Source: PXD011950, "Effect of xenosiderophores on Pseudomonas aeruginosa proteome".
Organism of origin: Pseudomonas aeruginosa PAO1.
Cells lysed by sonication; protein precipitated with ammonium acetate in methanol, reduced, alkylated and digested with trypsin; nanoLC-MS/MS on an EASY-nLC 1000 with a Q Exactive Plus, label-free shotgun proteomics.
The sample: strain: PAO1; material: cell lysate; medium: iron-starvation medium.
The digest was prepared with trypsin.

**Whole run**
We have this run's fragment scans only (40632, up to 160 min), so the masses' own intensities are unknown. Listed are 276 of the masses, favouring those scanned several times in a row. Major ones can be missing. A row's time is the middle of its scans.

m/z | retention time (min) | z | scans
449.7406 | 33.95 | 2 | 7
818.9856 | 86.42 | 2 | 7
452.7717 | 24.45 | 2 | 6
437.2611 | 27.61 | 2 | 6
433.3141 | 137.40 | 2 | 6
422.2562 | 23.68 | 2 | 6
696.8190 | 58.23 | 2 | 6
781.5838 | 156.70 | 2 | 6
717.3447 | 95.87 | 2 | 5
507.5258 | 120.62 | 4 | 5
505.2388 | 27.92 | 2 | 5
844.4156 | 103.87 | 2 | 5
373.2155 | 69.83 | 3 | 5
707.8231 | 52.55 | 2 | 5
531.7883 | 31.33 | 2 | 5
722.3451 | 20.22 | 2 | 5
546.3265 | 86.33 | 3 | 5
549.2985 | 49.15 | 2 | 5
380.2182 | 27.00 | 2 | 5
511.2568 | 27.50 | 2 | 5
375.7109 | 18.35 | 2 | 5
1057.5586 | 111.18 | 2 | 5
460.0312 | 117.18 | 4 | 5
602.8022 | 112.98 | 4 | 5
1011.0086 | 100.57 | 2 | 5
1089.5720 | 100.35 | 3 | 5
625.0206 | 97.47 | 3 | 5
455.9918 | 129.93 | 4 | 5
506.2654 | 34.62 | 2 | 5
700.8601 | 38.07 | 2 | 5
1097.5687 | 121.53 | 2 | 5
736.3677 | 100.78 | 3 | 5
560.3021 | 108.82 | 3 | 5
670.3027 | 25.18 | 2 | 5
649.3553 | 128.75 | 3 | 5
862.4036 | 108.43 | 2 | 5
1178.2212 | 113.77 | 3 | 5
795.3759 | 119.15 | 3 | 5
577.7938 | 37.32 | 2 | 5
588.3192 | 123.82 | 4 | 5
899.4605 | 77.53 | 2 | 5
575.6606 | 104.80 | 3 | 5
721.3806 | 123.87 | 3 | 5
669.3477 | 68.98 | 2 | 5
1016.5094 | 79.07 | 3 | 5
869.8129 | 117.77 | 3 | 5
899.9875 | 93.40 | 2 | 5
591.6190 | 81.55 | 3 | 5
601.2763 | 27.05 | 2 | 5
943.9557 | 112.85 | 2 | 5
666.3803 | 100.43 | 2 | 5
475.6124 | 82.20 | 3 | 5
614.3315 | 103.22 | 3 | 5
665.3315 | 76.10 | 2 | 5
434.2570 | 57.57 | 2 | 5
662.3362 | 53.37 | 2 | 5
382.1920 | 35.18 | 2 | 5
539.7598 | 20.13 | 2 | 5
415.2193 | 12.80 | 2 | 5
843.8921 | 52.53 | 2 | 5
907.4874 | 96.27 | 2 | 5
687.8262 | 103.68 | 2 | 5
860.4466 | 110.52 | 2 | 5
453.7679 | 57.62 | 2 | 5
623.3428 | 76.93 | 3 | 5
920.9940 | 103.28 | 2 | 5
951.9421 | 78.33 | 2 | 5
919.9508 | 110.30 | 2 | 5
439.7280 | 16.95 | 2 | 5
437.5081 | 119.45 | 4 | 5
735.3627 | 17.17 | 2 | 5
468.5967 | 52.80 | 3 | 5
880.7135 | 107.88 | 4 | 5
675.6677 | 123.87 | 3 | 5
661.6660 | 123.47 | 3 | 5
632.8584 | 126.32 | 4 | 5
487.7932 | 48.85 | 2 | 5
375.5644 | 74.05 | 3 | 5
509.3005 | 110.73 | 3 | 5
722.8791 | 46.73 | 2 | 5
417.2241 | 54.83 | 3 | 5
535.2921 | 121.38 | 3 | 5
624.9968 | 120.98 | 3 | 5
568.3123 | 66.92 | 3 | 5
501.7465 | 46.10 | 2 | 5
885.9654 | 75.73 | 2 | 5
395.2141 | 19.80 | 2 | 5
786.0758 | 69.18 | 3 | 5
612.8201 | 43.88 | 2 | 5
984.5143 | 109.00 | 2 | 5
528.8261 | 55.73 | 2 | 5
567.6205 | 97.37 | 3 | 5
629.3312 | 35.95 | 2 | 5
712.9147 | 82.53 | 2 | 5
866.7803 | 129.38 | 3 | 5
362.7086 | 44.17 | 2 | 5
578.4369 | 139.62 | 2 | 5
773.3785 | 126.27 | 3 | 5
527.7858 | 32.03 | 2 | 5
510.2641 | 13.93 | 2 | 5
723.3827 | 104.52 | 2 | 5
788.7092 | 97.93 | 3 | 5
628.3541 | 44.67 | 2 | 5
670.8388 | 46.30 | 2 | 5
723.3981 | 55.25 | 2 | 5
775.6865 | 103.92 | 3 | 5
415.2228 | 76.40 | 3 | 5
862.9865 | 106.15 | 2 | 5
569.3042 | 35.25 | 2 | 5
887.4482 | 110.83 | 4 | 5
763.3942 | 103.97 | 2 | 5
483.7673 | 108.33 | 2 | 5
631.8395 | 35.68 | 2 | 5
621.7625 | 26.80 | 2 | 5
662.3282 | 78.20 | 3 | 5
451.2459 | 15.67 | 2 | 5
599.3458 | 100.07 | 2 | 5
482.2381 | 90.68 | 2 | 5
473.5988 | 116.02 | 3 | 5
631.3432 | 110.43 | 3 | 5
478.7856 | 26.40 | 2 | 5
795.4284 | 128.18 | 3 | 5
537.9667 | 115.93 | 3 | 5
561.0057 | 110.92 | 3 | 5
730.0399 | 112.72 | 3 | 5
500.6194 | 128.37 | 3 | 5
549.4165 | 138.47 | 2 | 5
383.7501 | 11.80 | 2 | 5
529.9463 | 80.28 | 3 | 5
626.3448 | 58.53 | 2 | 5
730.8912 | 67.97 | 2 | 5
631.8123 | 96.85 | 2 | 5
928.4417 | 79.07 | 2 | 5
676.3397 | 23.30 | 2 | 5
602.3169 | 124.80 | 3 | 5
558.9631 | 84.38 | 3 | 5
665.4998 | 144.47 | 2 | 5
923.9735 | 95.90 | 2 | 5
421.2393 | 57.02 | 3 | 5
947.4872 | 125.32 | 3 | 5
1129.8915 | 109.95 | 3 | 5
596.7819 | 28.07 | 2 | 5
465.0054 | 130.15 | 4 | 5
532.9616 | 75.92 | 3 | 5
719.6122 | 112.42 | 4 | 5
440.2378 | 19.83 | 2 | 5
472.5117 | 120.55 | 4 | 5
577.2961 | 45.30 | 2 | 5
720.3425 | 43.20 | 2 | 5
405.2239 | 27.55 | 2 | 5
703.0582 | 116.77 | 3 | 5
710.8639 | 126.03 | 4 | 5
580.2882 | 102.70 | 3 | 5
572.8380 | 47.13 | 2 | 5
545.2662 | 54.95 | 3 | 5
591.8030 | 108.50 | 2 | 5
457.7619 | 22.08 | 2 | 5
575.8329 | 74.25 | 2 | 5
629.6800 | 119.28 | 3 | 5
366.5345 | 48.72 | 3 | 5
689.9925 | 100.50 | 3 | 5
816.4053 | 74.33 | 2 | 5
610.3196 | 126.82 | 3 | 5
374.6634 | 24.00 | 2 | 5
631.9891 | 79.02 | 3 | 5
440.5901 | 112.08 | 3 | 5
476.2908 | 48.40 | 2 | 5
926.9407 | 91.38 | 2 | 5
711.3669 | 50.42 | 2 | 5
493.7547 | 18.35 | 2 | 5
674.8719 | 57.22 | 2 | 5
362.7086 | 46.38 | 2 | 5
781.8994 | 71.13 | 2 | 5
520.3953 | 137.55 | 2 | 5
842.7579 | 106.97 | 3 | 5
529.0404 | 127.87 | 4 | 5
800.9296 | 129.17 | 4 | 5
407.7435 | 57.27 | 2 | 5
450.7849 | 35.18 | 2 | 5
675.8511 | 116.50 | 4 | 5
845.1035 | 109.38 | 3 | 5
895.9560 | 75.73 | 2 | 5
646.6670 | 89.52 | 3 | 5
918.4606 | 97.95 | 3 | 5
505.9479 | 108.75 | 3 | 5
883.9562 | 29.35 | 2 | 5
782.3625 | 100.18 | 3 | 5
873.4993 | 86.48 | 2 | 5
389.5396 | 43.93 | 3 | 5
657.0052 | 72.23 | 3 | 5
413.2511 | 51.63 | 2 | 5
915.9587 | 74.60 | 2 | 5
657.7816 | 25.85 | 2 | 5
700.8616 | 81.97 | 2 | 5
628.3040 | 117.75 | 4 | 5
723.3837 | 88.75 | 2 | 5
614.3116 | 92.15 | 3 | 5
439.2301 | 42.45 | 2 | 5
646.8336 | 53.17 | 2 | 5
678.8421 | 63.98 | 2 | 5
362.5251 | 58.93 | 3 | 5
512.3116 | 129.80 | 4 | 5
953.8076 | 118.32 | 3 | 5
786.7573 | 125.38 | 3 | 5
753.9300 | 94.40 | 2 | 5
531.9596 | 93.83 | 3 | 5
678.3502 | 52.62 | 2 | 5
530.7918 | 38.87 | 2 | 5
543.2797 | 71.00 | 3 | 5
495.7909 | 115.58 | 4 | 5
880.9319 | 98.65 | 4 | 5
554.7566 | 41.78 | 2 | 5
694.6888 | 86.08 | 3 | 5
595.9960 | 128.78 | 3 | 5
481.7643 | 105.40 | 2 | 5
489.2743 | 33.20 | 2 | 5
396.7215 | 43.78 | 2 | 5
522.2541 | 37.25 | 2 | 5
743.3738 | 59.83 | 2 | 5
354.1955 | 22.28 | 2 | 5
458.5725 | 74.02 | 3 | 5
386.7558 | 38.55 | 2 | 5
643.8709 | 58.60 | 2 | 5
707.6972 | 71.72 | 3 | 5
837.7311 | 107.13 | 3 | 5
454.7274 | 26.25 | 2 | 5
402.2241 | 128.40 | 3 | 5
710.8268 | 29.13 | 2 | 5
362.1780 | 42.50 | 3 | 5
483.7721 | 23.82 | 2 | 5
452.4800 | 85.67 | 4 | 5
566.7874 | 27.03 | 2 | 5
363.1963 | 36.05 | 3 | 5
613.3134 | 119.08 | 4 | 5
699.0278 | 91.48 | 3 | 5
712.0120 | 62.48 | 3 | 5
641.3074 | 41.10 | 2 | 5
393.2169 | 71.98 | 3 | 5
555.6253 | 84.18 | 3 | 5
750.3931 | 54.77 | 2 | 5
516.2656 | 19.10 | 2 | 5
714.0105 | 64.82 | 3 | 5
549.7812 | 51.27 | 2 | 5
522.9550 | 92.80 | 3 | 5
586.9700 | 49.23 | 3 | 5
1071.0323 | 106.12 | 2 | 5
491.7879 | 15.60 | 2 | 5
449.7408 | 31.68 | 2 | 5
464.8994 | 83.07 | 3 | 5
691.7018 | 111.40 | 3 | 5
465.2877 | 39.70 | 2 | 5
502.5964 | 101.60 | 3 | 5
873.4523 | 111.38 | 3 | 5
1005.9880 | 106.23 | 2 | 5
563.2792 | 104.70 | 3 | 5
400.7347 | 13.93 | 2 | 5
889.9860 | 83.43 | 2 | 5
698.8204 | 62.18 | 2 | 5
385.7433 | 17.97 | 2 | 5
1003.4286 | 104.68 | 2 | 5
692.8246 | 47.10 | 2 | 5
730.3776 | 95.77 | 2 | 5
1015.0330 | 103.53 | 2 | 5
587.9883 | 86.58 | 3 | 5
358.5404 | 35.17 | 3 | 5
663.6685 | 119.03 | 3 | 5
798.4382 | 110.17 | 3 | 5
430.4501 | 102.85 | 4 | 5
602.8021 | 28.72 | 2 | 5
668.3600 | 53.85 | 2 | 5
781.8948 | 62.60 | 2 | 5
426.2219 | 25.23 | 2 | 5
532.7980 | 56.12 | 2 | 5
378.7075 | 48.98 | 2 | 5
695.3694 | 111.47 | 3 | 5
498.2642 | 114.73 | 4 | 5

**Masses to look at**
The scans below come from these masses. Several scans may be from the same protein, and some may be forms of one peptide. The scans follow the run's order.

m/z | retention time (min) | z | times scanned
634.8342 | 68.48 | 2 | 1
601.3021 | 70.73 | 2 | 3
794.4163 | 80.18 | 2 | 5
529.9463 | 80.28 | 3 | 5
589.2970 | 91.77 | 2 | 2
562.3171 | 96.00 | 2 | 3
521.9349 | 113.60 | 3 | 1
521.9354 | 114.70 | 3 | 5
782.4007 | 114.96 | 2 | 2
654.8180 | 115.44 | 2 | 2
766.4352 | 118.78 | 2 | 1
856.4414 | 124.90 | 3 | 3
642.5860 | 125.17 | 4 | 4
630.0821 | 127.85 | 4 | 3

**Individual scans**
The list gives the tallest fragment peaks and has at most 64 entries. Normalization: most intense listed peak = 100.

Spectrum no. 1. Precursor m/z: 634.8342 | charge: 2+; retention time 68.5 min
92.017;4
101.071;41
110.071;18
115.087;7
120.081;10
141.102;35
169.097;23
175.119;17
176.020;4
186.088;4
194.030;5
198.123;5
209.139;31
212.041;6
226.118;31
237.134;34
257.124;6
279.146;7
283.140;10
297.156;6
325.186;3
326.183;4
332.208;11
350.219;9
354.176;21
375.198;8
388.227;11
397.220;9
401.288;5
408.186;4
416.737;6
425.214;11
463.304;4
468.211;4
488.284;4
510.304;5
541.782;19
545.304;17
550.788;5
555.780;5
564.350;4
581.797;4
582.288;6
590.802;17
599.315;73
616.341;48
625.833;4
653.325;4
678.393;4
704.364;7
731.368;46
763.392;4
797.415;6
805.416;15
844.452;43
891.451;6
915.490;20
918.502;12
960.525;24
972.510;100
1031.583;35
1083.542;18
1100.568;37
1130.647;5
Fragment assignments: 175.119 = y1, 375.198 = y3, 488.284 = y4, 545.304 = y5, 616.341 = y6, 731.368 = y7, 844.452 = y8, 915.490 = y9, 972.510 = y10, 1100.568 = y11, 550.788 = y11²⁺, 599.315 = y12²⁺, 169.097 = b2, 297.156 = b3, 354.176 = b4, 425.214 = b5, 653.325 = b7, 1083.542 = y11-NH3, 541.782 = y11-H2O²⁺, 590.802 = y12-NH3²⁺, 279.146 = b3-H2O, 408.186 = b5-NH3, 141.102 = a2, 326.183 = a4, 397.220 = a5, 625.833 = p-H2O²⁺, 186.088 = int. QG, 198.123 = int. PQ-CO, 226.118 = int. PQ, 257.124 = int. QGA, 283.140 = int. PQG, 582.288 = int. PQGALD, 101.071 = imm Q
Interpretation: APQGALDAGLAER (prob. 99%)
Protein: Pyochelin synthetase PchF (pchF, Q9HWG4)

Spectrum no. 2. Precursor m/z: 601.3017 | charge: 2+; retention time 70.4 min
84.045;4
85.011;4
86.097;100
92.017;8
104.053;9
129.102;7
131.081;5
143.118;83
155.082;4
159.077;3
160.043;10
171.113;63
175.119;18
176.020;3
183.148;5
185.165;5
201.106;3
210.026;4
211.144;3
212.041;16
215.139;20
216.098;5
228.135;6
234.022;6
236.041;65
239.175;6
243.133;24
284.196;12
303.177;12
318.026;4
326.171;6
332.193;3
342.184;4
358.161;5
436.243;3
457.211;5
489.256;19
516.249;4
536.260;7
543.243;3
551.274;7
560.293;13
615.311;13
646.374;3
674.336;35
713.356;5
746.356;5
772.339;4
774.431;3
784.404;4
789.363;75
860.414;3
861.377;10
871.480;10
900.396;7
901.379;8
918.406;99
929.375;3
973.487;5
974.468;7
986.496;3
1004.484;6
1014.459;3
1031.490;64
Fragment assignments: 175.119 = y1, 303.177 = y2, 489.256 = y3, 560.293 = y4, 674.336 = y5, 789.363 = y6, 918.406 = y7, 1031.490 = y8, 516.249 = y8²⁺, 171.113 = b2, 284.196 = b3, 772.339 = y6-NH3, 900.396 = y7-H2O, 901.379 = y7-NH3, 1014.459 = y8-NH3, 143.118 = a2, 215.139 = int. IE-CO, 243.133 = int. IE, 358.161 = int. IED, 84.045 = imm E-H2O, 86.097 = imm L/I
Interpretation: AVIEDNAWQR (prob. 99%)
Protein: Pyochelin synthetase PchF (pchF, Q9HWG4)
Likely interfering peptide: MPLDMPADQGK, charge 2, m/z 601.78; its peaks: 332.193 = y3, 342.184 = b3, 457.211 = b4, 615.311 = y6, 861.377 = y8

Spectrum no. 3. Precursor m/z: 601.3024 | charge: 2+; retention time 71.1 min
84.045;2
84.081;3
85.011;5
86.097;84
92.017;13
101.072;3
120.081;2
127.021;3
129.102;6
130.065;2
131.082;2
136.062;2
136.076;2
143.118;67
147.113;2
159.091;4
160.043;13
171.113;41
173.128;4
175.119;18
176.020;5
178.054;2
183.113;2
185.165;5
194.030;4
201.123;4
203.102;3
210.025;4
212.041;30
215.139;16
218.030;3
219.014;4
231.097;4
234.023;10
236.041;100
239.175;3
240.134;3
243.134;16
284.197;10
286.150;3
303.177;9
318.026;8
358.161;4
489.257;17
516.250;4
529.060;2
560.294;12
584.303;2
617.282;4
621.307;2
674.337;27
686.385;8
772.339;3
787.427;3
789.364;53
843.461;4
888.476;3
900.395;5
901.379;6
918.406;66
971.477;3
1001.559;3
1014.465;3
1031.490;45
The same precursor as scan 2. Recurring here: scan 2's y2, y3, y4, y5, y6, y7, y8 and y8²⁺.
Fragment assignments: 175.119 = y1, 303.177 = y2, 489.257 = y3, 560.294 = y4, 674.337 = y5, 789.364 = y6, 918.406 = y7, 1031.490 = y8, 516.250 = y8²⁺, 171.113 = b2, 284.197 = b3, 286.150 = y2-NH3, 772.339 = y6-NH3, 900.395 = y7-H2O, 901.379 = y7-NH3, 1014.465 = y8-NH3, 143.118 = a2, 215.139 = int. IE-CO, 243.134 = int. IE, 358.161 = int. IED, 84.045 = imm E-H2O, 86.097 = imm L/I, 101.072 = imm Q, 159.091 = imm W
Interpretation: AVIEDNAWQR (prob. 99%)
Protein: Pyochelin synthetase PchF (pchF, Q9HWG4)

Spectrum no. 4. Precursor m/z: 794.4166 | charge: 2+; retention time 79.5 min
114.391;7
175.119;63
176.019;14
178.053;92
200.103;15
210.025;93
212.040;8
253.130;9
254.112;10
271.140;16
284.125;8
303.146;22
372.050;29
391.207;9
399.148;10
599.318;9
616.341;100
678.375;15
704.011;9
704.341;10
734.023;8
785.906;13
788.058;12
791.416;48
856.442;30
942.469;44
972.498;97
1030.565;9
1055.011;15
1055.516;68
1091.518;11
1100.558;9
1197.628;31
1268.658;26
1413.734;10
Compared with scan 1, the neutral mass is about 319.16 Da heavier. The peaks in common include that scan's y1, y6 and y12²⁺. Shifted by that mass: scan 1's b7 to 972.498 (b9 here).
Fragment assignments: 175.119 = y1, 616.341 = y6, 1197.628 = y12, 599.318 = y12²⁺, 1268.658 = y13, 391.207 = b3, 972.498 = b9, 1100.558 = b11, 1413.734 = b14, 303.146 = b2-NH3, 785.906 = p-NH3²⁺
Interpretation: YRAPQGALDAGLAER (prob. 90%)
Protein: Pyochelin synthetase PchF (pchF, Q9HWG4)

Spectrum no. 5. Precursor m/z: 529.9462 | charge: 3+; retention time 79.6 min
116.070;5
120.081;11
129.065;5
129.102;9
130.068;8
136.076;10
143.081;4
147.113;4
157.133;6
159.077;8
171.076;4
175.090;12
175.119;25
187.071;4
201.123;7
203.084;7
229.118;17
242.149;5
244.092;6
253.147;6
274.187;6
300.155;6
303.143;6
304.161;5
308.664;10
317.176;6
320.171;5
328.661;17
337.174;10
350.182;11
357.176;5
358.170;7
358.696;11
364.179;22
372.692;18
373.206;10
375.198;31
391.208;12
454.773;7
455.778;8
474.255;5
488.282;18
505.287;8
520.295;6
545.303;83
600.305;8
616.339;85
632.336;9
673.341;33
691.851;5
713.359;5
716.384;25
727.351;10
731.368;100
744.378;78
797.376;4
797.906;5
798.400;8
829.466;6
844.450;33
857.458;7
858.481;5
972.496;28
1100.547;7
Same neutral mass as scan 4, in a different charge state and at about the same time. Recurring here: that scan's b3, b9, b11, y1 and y6.
Fragment assignments: 175.119 = y1, 304.161 = y2, 375.198 = y3, 488.282 = y4, 545.303 = y5, 616.339 = y6, 731.368 = y7, 844.450 = y8, 320.171 = b2, 391.208 = b3, 308.664 = b5²⁺, 673.341 = b6, 337.174 = b6²⁺, 744.378 = b7, 372.692 = b7²⁺, 857.458 = b8, 972.496 = b9, 1100.547 = b11, 358.170 = y3-NH3, 713.359 = y7-H2O, 303.143 = b2-NH3, 328.661 = b6-NH3²⁺, 727.351 = b7-NH3, 364.179 = b7-NH3²⁺, 716.384 = a7, 829.466 = a8, 129.065 = int. GA, 159.077 = int. DA-CO, 187.071 = int. DA, 201.123 = int. LD-CO, 229.118 = int. LD, 242.149 = int. GAL, 244.092 = int. DAG, 300.155 = int. ALD, 357.176 = int. GALD, 136.076 = imm Y
Interpretation: YRAPQGALDAGLAER (prob. 99%)
Protein: Pyochelin synthetase PchF (pchF, Q9HWG4)

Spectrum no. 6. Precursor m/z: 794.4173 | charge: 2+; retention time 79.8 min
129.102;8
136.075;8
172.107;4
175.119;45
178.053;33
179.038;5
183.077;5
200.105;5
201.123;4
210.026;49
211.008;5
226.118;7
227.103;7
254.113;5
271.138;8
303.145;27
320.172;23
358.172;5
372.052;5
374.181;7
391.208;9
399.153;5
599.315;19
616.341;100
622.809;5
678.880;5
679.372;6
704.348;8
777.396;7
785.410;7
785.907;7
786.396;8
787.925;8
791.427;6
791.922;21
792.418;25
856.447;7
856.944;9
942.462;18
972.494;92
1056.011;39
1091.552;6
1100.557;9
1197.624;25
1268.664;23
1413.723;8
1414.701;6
Same precursor as scan 4 and at about the same time. Shared peaks include scan 4's b9, b11, b14, y1, y6, y12, y12²⁺ and y13.
Fragment assignments: 175.119 = y1, 616.341 = y6, 1197.624 = y12, 599.315 = y12²⁺, 1268.664 = y13, 320.172 = b2, 391.208 = b3, 972.494 = b9, 1100.557 = b11, 1413.723 = b14, 358.172 = y3-NH3, 303.145 = b2-NH3, 374.181 = b3-NH3, 785.410 = p-H2O²⁺, 785.907 = p-NH3²⁺, 226.118 = int. PQ, 136.075 = imm Y
Interpretation: YRAPQGALDAGLAER (prob. 90%)
Protein: Pyochelin synthetase PchF (pchF, Q9HWG4)

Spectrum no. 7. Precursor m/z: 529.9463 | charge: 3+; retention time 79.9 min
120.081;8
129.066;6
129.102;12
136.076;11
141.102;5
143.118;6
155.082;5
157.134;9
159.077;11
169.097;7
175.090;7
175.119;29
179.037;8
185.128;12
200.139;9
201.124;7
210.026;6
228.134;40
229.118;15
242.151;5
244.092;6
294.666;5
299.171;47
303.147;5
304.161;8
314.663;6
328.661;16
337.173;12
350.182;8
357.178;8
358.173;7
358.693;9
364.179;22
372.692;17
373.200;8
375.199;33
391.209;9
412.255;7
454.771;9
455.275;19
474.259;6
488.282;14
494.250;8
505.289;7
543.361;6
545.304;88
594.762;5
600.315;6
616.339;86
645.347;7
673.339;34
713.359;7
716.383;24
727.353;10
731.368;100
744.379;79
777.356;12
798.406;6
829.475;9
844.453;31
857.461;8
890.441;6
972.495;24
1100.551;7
Same precursor as scan 5 and at about the same time. Recurring here: scan 5's y1, y2, y3, y4, y5, y6, y7 and y8.
Fragment assignments: 175.119 = y1, 304.161 = y2, 375.199 = y3, 488.282 = y4, 545.304 = y5, 616.339 = y6, 731.368 = y7, 844.453 = y8, 391.209 = b3, 673.339 = b6, 337.173 = b6²⁺, 744.379 = b7, 372.692 = b7²⁺, 857.461 = b8, 972.495 = b9, 1100.551 = b11, 358.173 = y3-NH3, 713.359 = y7-H2O, 357.178 = y7-H2O²⁺, 303.147 = b2-NH3, 373.200 = b3-H2O, 328.661 = b6-NH3²⁺, 727.353 = b7-NH3, 364.179 = b7-NH3²⁺, 645.347 = a6, 716.383 = a7, 129.066 = int. GA, 141.102 = int. AP-CO, 157.134 = int. AL-CO, 169.097 = int. AP, 185.128 = int. AL, 201.124 = int. LD-CO, 229.118 = int. LD, 242.151 = int. GAL, 244.092 = int. DAG, 136.076 = imm Y
Interpretation: YRAPQGALDAGLAER (prob. 99%)
Protein: Pyochelin synthetase PchF (pchF, Q9HWG4)

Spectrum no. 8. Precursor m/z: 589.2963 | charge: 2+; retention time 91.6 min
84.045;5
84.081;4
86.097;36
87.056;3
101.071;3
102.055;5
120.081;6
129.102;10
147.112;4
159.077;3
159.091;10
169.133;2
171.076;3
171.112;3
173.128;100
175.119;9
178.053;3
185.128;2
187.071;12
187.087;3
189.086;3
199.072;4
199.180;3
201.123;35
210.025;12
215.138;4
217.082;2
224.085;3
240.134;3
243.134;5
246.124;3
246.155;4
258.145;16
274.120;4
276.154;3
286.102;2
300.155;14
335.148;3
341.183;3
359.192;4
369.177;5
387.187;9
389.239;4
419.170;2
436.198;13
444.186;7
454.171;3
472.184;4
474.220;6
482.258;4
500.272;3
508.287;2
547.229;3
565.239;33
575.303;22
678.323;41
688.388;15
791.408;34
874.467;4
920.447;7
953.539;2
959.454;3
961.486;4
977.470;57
Fragment assignments: 175.119 = y1, 335.148 = y2, 436.198 = y3, 565.239 = y4, 678.323 = y5, 791.408 = y6, 920.447 = y7, 977.470 = y8, 201.123 = b2, 258.145 = b3, 387.187 = b4, 500.272 = b5, 419.170 = y3-NH3, 547.229 = y4-H2O, 959.454 = y8-H2O, 240.134 = b3-H2O, 369.177 = b4-H2O, 482.258 = b5-H2O, 173.128 = a2, 359.192 = a4, 159.077 = int. GE-CO, 171.112 = int. LG, 187.071 = int. GE, 215.138 = int. EL-CO, 243.134 = int. EL, 300.155 = int. LGE, 84.045 = imm E-H2O, 86.097 = imm L/I, 102.055 = imm E
Interpretation: SLGELLETC(+57.02)R (prob. 99%)
Protein: Pyochelin synthetase PchF (pchF, Q9HWG4)

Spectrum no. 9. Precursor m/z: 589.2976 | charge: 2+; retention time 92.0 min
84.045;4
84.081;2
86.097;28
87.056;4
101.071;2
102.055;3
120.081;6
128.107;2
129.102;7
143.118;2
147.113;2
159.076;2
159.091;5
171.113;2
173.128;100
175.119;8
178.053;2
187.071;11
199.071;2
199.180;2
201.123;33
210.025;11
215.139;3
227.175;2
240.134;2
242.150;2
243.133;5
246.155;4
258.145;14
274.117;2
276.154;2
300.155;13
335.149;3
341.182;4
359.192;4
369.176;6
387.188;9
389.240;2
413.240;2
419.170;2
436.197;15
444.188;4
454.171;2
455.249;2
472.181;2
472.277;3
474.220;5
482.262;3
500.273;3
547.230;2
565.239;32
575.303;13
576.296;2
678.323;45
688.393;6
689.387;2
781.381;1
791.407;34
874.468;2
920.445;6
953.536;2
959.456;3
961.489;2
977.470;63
Same precursor as scan 8 and at about the same time. Shared peaks include that scan's y1, y2, y3, y4, y5, y6, y7 and y8.
Fragment assignments: 175.119 = y1, 335.149 = y2, 436.197 = y3, 565.239 = y4, 678.323 = y5, 791.407 = y6, 920.445 = y7, 977.470 = y8, 201.123 = b2, 258.145 = b3, 387.188 = b4, 500.273 = b5, 419.170 = y3-NH3, 547.230 = y4-H2O, 959.456 = y8-H2O, 240.134 = b3-H2O, 369.176 = b4-H2O, 482.262 = b5-H2O, 173.128 = a2, 359.192 = a4, 472.277 = a5, 143.118 = int. LG-CO, 159.076 = int. GE-CO, 171.113 = int. LG, 187.071 = int. GE, 199.180 = int. LL-CO, 215.139 = int. EL-CO, 227.175 = int. LL, 243.133 = int. EL, 300.155 = int. LGE, 413.240 = int. LGEL, 84.045 = imm E-H2O, 86.097 = imm L/I, 102.055 = imm E
Interpretation: SLGELLETC(+57.02)R (prob. 99%)
Protein: Pyochelin synthetase PchF (pchF, Q9HWG4)

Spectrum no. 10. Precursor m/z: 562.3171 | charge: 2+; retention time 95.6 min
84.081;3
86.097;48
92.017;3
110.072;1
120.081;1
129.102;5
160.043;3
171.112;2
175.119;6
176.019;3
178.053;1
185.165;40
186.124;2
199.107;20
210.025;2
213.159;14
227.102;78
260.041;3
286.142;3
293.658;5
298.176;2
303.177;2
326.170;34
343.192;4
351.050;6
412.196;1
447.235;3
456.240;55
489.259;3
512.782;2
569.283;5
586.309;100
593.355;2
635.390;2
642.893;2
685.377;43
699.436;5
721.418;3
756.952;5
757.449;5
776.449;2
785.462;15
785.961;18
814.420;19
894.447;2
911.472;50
Fragment assignments: 175.119 = y1, 303.177 = y2, 489.259 = y3, 586.309 = y4, 293.658 = y4²⁺, 685.377 = y5, 343.192 = y5²⁺, 814.420 = y6, 911.472 = y7, 456.240 = y7²⁺, 512.782 = y8²⁺, 213.159 = b2, 569.283 = y4-NH3, 894.447 = y7-NH3, 447.235 = y7-H2O²⁺, 185.165 = a2, 199.107 = int. PE-CO, 227.102 = int. PE, 326.170 = int. PEV, 412.196 = int. PWQ, 86.097 = imm L/I
Interpretation: VLPEVPWQR (prob. 99%)
Protein: Pyochelin synthetase PchF (pchF, Q9HWG4)

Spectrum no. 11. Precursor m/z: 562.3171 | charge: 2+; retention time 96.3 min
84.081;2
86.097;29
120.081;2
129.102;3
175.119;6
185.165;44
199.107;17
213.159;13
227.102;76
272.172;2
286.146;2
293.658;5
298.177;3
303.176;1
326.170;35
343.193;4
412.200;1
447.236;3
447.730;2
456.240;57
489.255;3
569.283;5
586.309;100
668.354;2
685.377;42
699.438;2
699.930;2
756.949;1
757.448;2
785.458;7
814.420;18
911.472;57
Same precursor as scan 10. The peaks in common include scan 10's y3, y4, y4²⁺, y5, y5²⁺, y6, y7 and y7²⁺.
Fragment assignments: 175.119 = y1, 303.176 = y2, 489.255 = y3, 586.309 = y4, 293.658 = y4²⁺, 685.377 = y5, 343.193 = y5²⁺, 814.420 = y6, 911.472 = y7, 456.240 = y7²⁺, 213.159 = b2, 569.283 = y4-NH3, 668.354 = y5-NH3, 447.236 = y7-H2O²⁺, 447.730 = y7-NH3²⁺, 185.165 = a2, 199.107 = int. PE-CO, 227.102 = int. PE, 326.170 = int. PEV, 412.200 = int. PWQ, 86.097 = imm L/I
Interpretation: VLPEVPWQR (prob. 99%)
Protein: Pyochelin synthetase PchF (pchF, Q9HWG4)

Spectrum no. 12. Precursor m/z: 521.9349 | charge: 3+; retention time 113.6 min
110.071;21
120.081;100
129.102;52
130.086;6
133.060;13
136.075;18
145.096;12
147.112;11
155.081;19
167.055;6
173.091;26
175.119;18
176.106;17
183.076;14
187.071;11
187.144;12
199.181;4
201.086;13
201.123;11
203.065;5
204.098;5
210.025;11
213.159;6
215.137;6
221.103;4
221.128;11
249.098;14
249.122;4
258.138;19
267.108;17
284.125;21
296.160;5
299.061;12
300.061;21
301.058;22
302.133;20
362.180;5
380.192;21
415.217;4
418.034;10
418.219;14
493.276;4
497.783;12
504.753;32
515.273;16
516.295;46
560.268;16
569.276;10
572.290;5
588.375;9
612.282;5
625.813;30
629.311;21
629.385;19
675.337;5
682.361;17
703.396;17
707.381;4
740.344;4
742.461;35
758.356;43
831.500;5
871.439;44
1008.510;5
Fragment assignments: 175.119 = y1, 418.219 = y3, 515.273 = y4, 258.138 = y4²⁺, 572.290 = y5, 629.311 = y6, 758.356 = y7, 871.439 = y8, 1008.510 = y9, 504.753 = y9²⁺, 569.276 = y10²⁺, 625.813 = y11²⁺, 682.361 = y12²⁺, 201.086 = b2, 612.282 = y6-NH3, 740.344 = y7-H2O, 560.268 = y10-H2O²⁺, 183.076 = b2-H2O, 296.160 = b3-H2O, 675.337 = b6-H2O, 173.091 = a2, 362.180 = int. LEH-H2O, 380.192 = int. LEH, 493.276 = int. LLEH, 110.071 = imm H
Interpretation: EALLEHLEGGPGWR (prob. 99%)
Protein: Pyochelin synthetase PchF (pchF, Q9HWG4)

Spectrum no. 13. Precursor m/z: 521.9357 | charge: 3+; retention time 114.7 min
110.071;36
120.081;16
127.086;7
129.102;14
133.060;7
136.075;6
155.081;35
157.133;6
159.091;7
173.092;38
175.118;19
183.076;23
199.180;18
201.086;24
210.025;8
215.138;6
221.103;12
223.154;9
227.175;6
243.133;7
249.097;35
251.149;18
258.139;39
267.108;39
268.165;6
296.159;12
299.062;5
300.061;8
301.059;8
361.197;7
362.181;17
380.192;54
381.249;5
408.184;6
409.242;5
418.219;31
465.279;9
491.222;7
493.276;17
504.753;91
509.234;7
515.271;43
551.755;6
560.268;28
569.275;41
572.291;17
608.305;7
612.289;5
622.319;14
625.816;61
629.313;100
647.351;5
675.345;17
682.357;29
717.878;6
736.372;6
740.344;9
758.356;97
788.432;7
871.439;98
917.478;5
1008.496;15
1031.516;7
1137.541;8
Same precursor as scan 12. Recurring here: scan 12's y6, y7, y8, y9, y9²⁺, y10²⁺, y11²⁺ and y12²⁺.
Fragment assignments: 175.118 = y1, 361.197 = y2, 418.219 = y3, 515.271 = y4, 258.139 = y4²⁺, 572.291 = y5, 629.313 = y6, 758.356 = y7, 871.439 = y8, 1008.496 = y9, 504.753 = y9²⁺, 1137.541 = y10, 569.275 = y10²⁺, 625.816 = y11²⁺, 682.357 = y12²⁺, 717.878 = y13²⁺, 201.086 = b2, 612.289 = y6-NH3, 740.344 = y7-H2O, 560.268 = y10-H2O²⁺, 183.076 = b2-H2O, 296.159 = b3-H2O, 409.242 = b4-H2O, 675.345 = b6-H2O, 788.432 = b7-H2O, 917.478 = b8-H2O, 1031.516 = b10-H2O, 173.092 = a2, 127.086 = int. GP-CO, 155.081 = int. GP, 199.180 = int. LL-CO, 215.138 = int. LE-CO, 223.154 = int. HL-CO, 227.175 = int. LL, 243.133 = int. LE, 249.097 = int. EH-H2O, 251.149 = int. HL, 267.108 = int. EH, 362.181 = int. LEH-H2O, 380.192 = int. LEH, 493.276 = int. LLEH, 509.234 = int. EHLE, 110.071 = imm H, 159.091 = imm W
Interpretation: EALLEHLEGGPGWR (prob. 99%)
Protein: Pyochelin synthetase PchF (pchF, Q9HWG4)

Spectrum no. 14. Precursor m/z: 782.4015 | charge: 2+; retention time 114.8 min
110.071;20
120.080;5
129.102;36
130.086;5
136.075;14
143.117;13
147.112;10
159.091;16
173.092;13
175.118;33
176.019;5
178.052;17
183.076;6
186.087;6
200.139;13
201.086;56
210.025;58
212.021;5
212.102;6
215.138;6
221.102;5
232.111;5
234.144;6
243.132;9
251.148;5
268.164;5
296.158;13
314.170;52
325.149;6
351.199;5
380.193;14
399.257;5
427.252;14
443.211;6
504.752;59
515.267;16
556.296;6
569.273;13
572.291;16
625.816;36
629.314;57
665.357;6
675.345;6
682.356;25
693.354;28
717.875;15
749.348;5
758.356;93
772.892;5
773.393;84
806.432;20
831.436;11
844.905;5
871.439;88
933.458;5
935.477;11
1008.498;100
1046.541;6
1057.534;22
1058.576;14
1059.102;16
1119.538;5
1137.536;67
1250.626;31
The same neutral mass as scan 13, at another charge and at about the same time. Recurring here: that scan's y8, y9, y9²⁺, y10, y10²⁺, y11²⁺, y12²⁺ and y13²⁺.
Fragment assignments: 175.118 = y1, 515.267 = y4, 572.291 = y5, 629.314 = y6, 758.356 = y7, 871.439 = y8, 1008.498 = y9, 504.752 = y9²⁺, 1137.536 = y10, 569.273 = y10²⁺, 1250.626 = y11, 625.816 = y11²⁺, 682.356 = y12²⁺, 717.875 = y13²⁺, 201.086 = b2, 314.170 = b3, 427.252 = b4, 556.296 = b5, 693.354 = b6, 806.432 = b7, 935.477 = b8, 1119.538 = y10-H2O, 183.076 = b2-H2O, 296.158 = b3-H2O, 675.345 = b6-H2O, 173.092 = a2, 399.257 = a4, 665.357 = a6, 773.393 = p-H2O²⁺, 212.102 = int. GGP, 215.138 = int. LE-CO, 243.132 = int. LE, 251.148 = int. HL, 380.193 = int. LEH, 110.071 = imm H, 159.091 = imm W
Interpretation: EALLEHLEGGPGWR (prob. 99%)
Protein: Pyochelin synthetase PchF (pchF, Q9HWG4)

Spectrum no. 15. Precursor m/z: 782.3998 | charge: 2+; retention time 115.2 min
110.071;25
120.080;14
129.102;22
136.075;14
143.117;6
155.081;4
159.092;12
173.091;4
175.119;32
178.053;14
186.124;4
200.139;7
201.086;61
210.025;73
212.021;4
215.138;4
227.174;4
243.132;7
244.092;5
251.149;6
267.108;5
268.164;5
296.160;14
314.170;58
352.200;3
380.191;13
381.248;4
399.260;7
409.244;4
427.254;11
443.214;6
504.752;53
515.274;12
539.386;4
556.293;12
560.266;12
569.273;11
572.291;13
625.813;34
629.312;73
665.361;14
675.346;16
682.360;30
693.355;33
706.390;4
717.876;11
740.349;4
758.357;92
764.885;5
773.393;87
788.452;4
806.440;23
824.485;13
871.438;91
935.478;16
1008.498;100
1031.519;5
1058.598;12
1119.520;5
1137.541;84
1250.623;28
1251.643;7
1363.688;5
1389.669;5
Same neutral mass as scan 13, at another charge and at about the same time. Shared peaks include that scan's y8, y9, y9²⁺, y10, y10²⁺, y11²⁺, y12²⁺ and y13²⁺.
Fragment assignments: 175.119 = y1, 515.274 = y4, 572.291 = y5, 629.312 = y6, 758.357 = y7, 871.438 = y8, 1008.498 = y9, 504.752 = y9²⁺, 1137.541 = y10, 569.273 = y10²⁺, 1250.623 = y11, 625.813 = y11²⁺, 682.360 = y12²⁺, 717.876 = y13²⁺, 201.086 = b2, 314.170 = b3, 427.254 = b4, 556.293 = b5, 693.355 = b6, 806.440 = b7, 935.478 = b8, 1389.669 = b13, 740.349 = y7-H2O, 1119.520 = y10-H2O, 560.266 = y10-H2O²⁺, 296.160 = b3-H2O, 409.244 = b4-H2O, 675.346 = b6-H2O, 1031.519 = b10-H2O, 173.091 = a2, 399.260 = a4, 665.361 = a6, 773.393 = p-H2O²⁺, 155.081 = int. GP, 215.138 = int. LE-CO, 227.174 = int. LL, 243.132 = int. LE, 244.092 = int. EGG, 251.149 = int. HL, 267.108 = int. EH, 380.191 = int. LEH, 110.071 = imm H, 159.092 = imm W
Interpretation: EALLEHLEGGPGWR (prob. 99%)
Protein: Pyochelin synthetase PchF (pchF, Q9HWG4)

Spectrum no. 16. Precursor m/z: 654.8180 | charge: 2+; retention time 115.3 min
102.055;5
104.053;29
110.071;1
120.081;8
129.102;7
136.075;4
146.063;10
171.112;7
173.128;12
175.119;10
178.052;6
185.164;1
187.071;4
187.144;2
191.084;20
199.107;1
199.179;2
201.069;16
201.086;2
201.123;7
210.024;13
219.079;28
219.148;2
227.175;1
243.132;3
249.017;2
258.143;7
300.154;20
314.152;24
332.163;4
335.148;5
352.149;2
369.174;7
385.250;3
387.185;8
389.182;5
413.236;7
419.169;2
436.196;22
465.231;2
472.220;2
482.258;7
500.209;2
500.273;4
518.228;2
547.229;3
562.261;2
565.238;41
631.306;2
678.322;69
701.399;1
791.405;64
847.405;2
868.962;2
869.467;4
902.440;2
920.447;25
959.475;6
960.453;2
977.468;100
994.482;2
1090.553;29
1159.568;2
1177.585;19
Relative to scan 9, the neutral mass is about 131.04 Da heavier. The peaks in common include that scan's y1, y2, y3, y4, y5, y6, y7 and y8. Moved by the same mass: scan 9's b2 to 332.163 (b3 here), b3 to 389.182 (b4 here), b4 to 518.228 (b5 here), b5 to 631.306 (b6 here).
Fragment assignments: 175.119 = y1, 335.148 = y2, 436.196 = y3, 565.238 = y4, 678.322 = y5, 791.405 = y6, 920.447 = y7, 977.468 = y8, 1090.553 = y9, 1177.585 = y10, 219.079 = b2, 332.163 = b3, 389.182 = b4, 518.228 = b5, 631.306 = b6, 419.169 = y3-NH3, 547.229 = y4-H2O, 902.440 = y7-H2O, 1159.568 = y10-H2O, 201.069 = b2-H2O, 314.152 = b3-H2O, 191.084 = a2, 171.112 = int. LG, 173.128 = int. SL-CO, 187.071 = int. GE, 199.179 = int. LL-CO, 201.123 = int. SL, 227.175 = int. LL, 243.132 = int. EL, 258.143 = int. SLG, 300.154 = int. LGE, 387.185 = int. SLGE, 413.236 = int. LGEL, 102.055 = imm E, 104.053 = imm M
Interpretation: MSLGELLETC(+57.02)R (prob. 99%)
Protein: Pyochelin synthetase PchF (pchF, Q9HWG4)

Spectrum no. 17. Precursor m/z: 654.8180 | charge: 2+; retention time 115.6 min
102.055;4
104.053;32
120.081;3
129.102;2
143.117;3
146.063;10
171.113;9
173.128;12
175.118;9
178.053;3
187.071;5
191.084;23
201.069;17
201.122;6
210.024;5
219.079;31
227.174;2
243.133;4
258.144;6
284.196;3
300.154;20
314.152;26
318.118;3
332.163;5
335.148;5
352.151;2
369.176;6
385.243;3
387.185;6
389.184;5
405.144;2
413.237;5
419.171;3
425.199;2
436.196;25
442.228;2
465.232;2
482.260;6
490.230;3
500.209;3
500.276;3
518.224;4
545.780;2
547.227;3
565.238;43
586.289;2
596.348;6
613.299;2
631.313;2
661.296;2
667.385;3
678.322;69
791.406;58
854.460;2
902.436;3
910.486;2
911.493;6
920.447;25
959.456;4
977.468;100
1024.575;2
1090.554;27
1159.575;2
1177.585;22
Same precursor as scan 16 and at about the same time. Shared peaks include scan 16's y3, y4, y5, y6, y7, y8, y9 and y10.
Fragment assignments: 175.118 = y1, 335.148 = y2, 436.196 = y3, 565.238 = y4, 678.322 = y5, 791.406 = y6, 920.447 = y7, 977.468 = y8, 1090.554 = y9, 545.780 = y9²⁺, 1177.585 = y10, 219.079 = b2, 332.163 = b3, 389.184 = b4, 518.224 = b5, 631.313 = b6, 318.118 = y2-NH3, 419.171 = y3-NH3, 547.227 = y4-H2O, 661.296 = y5-NH3, 902.436 = y7-H2O, 959.456 = y8-H2O, 1159.575 = y10-H2O, 201.069 = b2-H2O, 314.152 = b3-H2O, 613.299 = b6-H2O, 191.084 = a2, 490.230 = a5, 143.117 = int. LG-CO, 171.113 = int. LG, 173.128 = int. SL-CO, 187.071 = int. GE, 201.122 = int. SL, 227.174 = int. LL, 243.133 = int. EL, 258.144 = int. SLG, 300.154 = int. LGE, 387.185 = int. SLGE, 413.237 = int. LGEL, 102.055 = imm E, 104.053 = imm M
Interpretation: MSLGELLETC(+57.02)R (prob. 99%)
Protein: Pyochelin synthetase PchF (pchF, Q9HWG4)

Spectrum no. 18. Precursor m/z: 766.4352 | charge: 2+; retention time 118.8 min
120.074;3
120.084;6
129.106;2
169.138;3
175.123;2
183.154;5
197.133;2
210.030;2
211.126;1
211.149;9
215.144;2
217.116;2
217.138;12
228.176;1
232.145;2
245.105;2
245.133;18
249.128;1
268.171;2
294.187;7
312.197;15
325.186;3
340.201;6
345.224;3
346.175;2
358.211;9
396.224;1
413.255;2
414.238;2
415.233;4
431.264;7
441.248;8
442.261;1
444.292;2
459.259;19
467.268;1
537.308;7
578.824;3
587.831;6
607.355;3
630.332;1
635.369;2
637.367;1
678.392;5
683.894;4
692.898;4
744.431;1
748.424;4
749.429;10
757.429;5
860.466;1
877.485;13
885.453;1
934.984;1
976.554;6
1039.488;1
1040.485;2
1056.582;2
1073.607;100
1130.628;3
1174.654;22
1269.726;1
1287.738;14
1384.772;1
Fragment assignments: 345.224 = y3, 444.292 = y4, 607.355 = y5, 678.392 = y6, 749.429 = y7, 877.485 = y8, 976.554 = y9, 1073.607 = y10, 537.308 = y10²⁺, 1174.654 = y11, 587.831 = y11²⁺, 1287.738 = y12, 692.898 = y13²⁺, 358.211 = b3, 459.259 = b4, 860.466 = y8-NH3, 1056.582 = y10-NH3, 578.824 = y11-H2O²⁺, 1269.726 = y12-H2O, 635.369 = y12-H2O²⁺, 683.894 = y13-H2O²⁺, 340.201 = b3-H2O, 441.248 = b4-H2O, 637.367 = b6-H2O, 431.264 = a4, 757.429 = p-H2O²⁺, 325.186 = int. PVQ, 396.224 = int. PVQA
Interpretation: FPLTPVQAAYVLGR (prob. 99%)
Protein: Pyochelin synthetase PchF (pchF, Q9HWG4)

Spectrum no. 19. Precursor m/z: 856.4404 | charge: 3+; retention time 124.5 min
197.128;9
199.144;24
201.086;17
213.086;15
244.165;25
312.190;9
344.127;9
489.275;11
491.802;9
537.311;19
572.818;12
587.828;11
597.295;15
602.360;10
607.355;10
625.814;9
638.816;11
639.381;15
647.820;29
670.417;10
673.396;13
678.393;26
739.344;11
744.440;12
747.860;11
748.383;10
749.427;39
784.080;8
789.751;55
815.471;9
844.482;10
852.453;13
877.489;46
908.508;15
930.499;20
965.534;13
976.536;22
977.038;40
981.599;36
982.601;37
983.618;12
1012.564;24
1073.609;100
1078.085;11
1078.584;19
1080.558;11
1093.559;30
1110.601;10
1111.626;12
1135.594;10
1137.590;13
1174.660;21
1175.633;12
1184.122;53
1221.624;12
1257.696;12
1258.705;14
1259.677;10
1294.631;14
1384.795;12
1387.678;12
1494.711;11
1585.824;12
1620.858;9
Against scan 18, the neutral mass is about 1035.44 Da heavier. Recurring here: scan 18's y5, y6, y7, y8, y10, y10²⁺, y11 and y11²⁺. Shifted by that mass: scan 18's b4 to 1494.711 (b13 here).
Fragment assignments: 607.355 = y5, 678.393 = y6, 749.427 = y7, 877.489 = y8, 1073.609 = y10, 537.311 = y10²⁺, 1174.660 = y11, 587.828 = y11²⁺, 1384.795 = y13, 844.482 = y15²⁺, 908.508 = y16²⁺, 977.038 = y17²⁺, 1012.564 = y18²⁺, 1078.085 = y19²⁺, 1135.594 = y20²⁺, 1184.122 = y21²⁺, 789.751 = y21³⁺, 201.086 = b2, 1494.711 = b13, 747.860 = b13²⁺, 739.344 = b13-NH3²⁺, 197.128 = int. PV, 213.086 = int. PD, 312.190 = int. PLT, 344.127 = int. PDM, 1078.584 = y19²⁺ iso1
Interpretation: AEPDMAHQRFPLTPVQAAYVLGR (prob. 90%)
Protein: Pyochelin synthetase PchF (pchF, Q9HWG4)

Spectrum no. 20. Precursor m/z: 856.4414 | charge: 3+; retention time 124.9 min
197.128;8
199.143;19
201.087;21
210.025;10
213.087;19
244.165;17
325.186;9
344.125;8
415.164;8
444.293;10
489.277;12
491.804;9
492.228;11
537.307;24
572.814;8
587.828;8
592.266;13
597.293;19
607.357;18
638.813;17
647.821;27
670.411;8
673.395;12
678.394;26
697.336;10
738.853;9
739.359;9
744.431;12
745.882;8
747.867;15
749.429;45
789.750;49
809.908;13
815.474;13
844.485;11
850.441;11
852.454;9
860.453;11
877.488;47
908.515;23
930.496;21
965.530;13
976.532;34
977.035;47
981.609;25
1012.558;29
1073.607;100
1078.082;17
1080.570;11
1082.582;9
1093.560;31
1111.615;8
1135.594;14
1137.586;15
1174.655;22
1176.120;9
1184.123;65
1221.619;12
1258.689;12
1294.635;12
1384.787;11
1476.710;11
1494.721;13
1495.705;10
The same precursor as scan 19 and at about the same time. Shared peaks include that scan's y15²⁺, y16²⁺, y17²⁺, y18²⁺, y19²⁺, y20²⁺, y21²⁺ and y21³⁺.
Fragment assignments: 444.293 = y4, 607.357 = y5, 678.394 = y6, 749.429 = y7, 877.488 = y8, 1073.607 = y10, 537.307 = y10²⁺, 1174.655 = y11, 587.828 = y11²⁺, 1384.787 = y13, 844.485 = y15²⁺, 908.515 = y16²⁺, 977.035 = y17²⁺, 1012.558 = y18²⁺, 1078.082 = y19²⁺, 1135.594 = y20²⁺, 1184.123 = y21²⁺, 789.750 = y21³⁺, 201.087 = b2, 592.266 = b10²⁺, 697.336 = b12²⁺, 1494.721 = b13, 747.867 = b13²⁺, 1476.710 = b13-H2O, 738.853 = b13-H2O²⁺, 850.441 = p-H2O³⁺, 197.128 = int. PV, 213.087 = int. PD, 325.186 = int. PVQ, 344.125 = int. PDM, 415.164 = int. PDMA, 739.359 = b13-H2O²⁺ iso1
Interpretation: AEPDMAHQRFPLTPVQAAYVLGR (prob. 99%)
Protein: Pyochelin synthetase PchF (pchF, Q9HWG4)

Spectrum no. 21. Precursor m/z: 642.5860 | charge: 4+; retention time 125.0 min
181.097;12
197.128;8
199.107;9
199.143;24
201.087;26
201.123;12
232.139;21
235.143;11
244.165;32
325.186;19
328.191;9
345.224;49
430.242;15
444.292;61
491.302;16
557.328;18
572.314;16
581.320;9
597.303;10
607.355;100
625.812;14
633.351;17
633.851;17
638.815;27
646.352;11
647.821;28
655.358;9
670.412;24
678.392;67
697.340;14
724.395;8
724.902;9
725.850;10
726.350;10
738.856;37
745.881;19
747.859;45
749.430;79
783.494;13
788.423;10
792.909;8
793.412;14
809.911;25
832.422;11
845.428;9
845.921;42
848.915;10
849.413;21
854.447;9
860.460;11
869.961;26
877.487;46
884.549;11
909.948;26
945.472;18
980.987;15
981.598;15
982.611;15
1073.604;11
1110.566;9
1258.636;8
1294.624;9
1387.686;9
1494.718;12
The same neutral mass as scan 20, in a different charge state and at about the same time. Shared peaks include scan 20's b13, b13²⁺, y4, y5, y6, y7, y8 and y10.
Fragment assignments: 232.139 = y2, 345.224 = y3, 444.292 = y4, 607.355 = y5, 678.392 = y6, 749.430 = y7, 877.487 = y8, 1073.604 = y10, 201.087 = b2, 697.340 = b12²⁺, 1494.718 = b13, 747.859 = b13²⁺, 845.921 = b15²⁺, 909.948 = b16²⁺, 945.472 = b17²⁺, 980.987 = b18²⁺, 860.460 = y8-NH3, 738.856 = b13-H2O²⁺, 181.097 = int. TP-H2O, 197.128 = int. PV, 199.107 = int. TP, 325.186 = int. PVQ
Interpretation: AEPDMAHQRFPLTPVQAAYVLGR (prob. 90%)
Protein: Pyochelin synthetase PchF (pchF, Q9HWG4)
Likely interfering peptide: VVSGGKPHALGGTFFEPTILVDVPK, charge 4, m/z 642.11; its peaks: 199.143 = b2, 244.165 = y2, 557.328 = y5, 670.412 = y6, 783.494 = y7, 884.549 = y8, 981.598 = y9

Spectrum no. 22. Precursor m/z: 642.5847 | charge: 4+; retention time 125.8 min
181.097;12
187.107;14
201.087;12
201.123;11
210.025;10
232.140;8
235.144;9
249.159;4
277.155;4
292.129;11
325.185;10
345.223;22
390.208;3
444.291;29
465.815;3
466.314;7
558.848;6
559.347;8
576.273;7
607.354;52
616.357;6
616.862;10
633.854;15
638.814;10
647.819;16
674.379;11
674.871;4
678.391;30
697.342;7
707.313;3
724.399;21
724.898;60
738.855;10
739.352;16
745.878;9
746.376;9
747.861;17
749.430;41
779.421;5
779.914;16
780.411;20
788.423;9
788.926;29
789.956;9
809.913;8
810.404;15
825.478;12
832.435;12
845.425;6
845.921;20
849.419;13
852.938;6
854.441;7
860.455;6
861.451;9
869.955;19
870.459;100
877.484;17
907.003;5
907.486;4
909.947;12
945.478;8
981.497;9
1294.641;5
Same precursor as scan 21. The peaks in common include scan 21's b16²⁺, y2, y3, y4, y5, y6, y7 and y8.
Fragment assignments: 232.140 = y2, 345.223 = y3, 444.291 = y4, 607.354 = y5, 678.391 = y6, 749.430 = y7, 877.484 = y8, 201.087 = b2, 697.342 = b12²⁺, 747.861 = b13²⁺, 845.921 = b15²⁺, 909.947 = b16²⁺, 860.455 = y8-NH3, 738.855 = b13-H2O²⁺, 739.352 = b13-NH3²⁺, 325.185 = int. PVQ
Interpretation: AEPDMAHQRFPLTPVQAAYVLGR (prob. 90%)
Protein: Pyochelin synthetase PchF (pchF, Q9HWG4)

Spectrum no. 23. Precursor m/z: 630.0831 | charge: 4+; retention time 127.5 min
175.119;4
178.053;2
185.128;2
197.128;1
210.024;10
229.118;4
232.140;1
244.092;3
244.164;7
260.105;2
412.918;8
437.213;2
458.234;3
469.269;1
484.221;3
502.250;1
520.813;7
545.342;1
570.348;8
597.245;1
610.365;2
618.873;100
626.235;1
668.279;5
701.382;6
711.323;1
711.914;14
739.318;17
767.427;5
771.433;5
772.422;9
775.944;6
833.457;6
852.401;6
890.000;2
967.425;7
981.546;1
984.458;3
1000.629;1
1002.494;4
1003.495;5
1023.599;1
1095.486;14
Fragment assignments: 175.119 = y1, 232.140 = y2, 545.342 = y5, 771.433 = y7, 520.813 = y9²⁺, 570.348 = y10²⁺, 618.873 = y11²⁺, 412.918 = y11³⁺, 711.914 = y12²⁺, 775.944 = y13²⁺, 833.457 = y14²⁺, 890.000 = y15²⁺, 229.118 = b2, 437.213 = b4, 597.245 = b5, 668.279 = b6, 739.318 = b7, 852.401 = b8, 967.425 = b9, 484.221 = b9²⁺, 1095.486 = b10, 1023.599 = y9-NH3, 610.365 = y11-NH3²⁺, 767.427 = y13-NH3²⁺, 711.323 = a7, 185.128 = int. AL, 197.128 = int. PV, 244.092 = int. DQ
Interpretation: LDHAC(+57.02)AALDQWPVLRPELSIGR (prob. 99%)
Protein: Pyochelin synthetase PchF (pchF, Q9HWG4)

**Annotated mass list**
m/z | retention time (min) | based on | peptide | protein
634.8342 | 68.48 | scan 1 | APQGALDAGLAER | pchF
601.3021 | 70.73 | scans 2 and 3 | AVIEDNAWQR | pchF
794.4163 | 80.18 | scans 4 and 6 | YRAPQGALDAGLAER | pchF
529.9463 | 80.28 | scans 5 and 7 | YRAPQGALDAGLAER | pchF
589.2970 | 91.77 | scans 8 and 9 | SLGELLETC(+57.02)R | pchF
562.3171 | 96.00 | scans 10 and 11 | VLPEVPWQR | pchF
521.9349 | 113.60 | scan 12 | EALLEHLEGGPGWR | pchF
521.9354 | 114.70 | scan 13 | EALLEHLEGGPGWR | pchF
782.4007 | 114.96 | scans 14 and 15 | EALLEHLEGGPGWR | pchF
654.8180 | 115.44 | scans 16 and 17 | MSLGELLETC(+57.02)R | pchF
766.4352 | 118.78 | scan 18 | FPLTPVQAAYVLGR | pchF
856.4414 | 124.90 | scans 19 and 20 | AEPDMAHQRFPLTPVQAAYVLGR | pchF
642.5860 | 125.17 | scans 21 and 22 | AEPDMAHQRFPLTPVQAAYVLGR | pchF
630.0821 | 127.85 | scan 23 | LDHAC(+57.02)AALDQWPVLRPELSIGR | pchF

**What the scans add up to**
- Scans 1, 2, 3, 4, 5, 6, 7, 8, 9, 10, 11, 12, 13, 14, 15, 16, 17, 18, 19, 20, 21, 22 and 23: 10 peptides of Pyochelin synthetase PchF (pchF, Q9HWG4). These scans cover residues 1-11, 26-40, 46-82, 126-144 and 169-190 of its 1809 residues.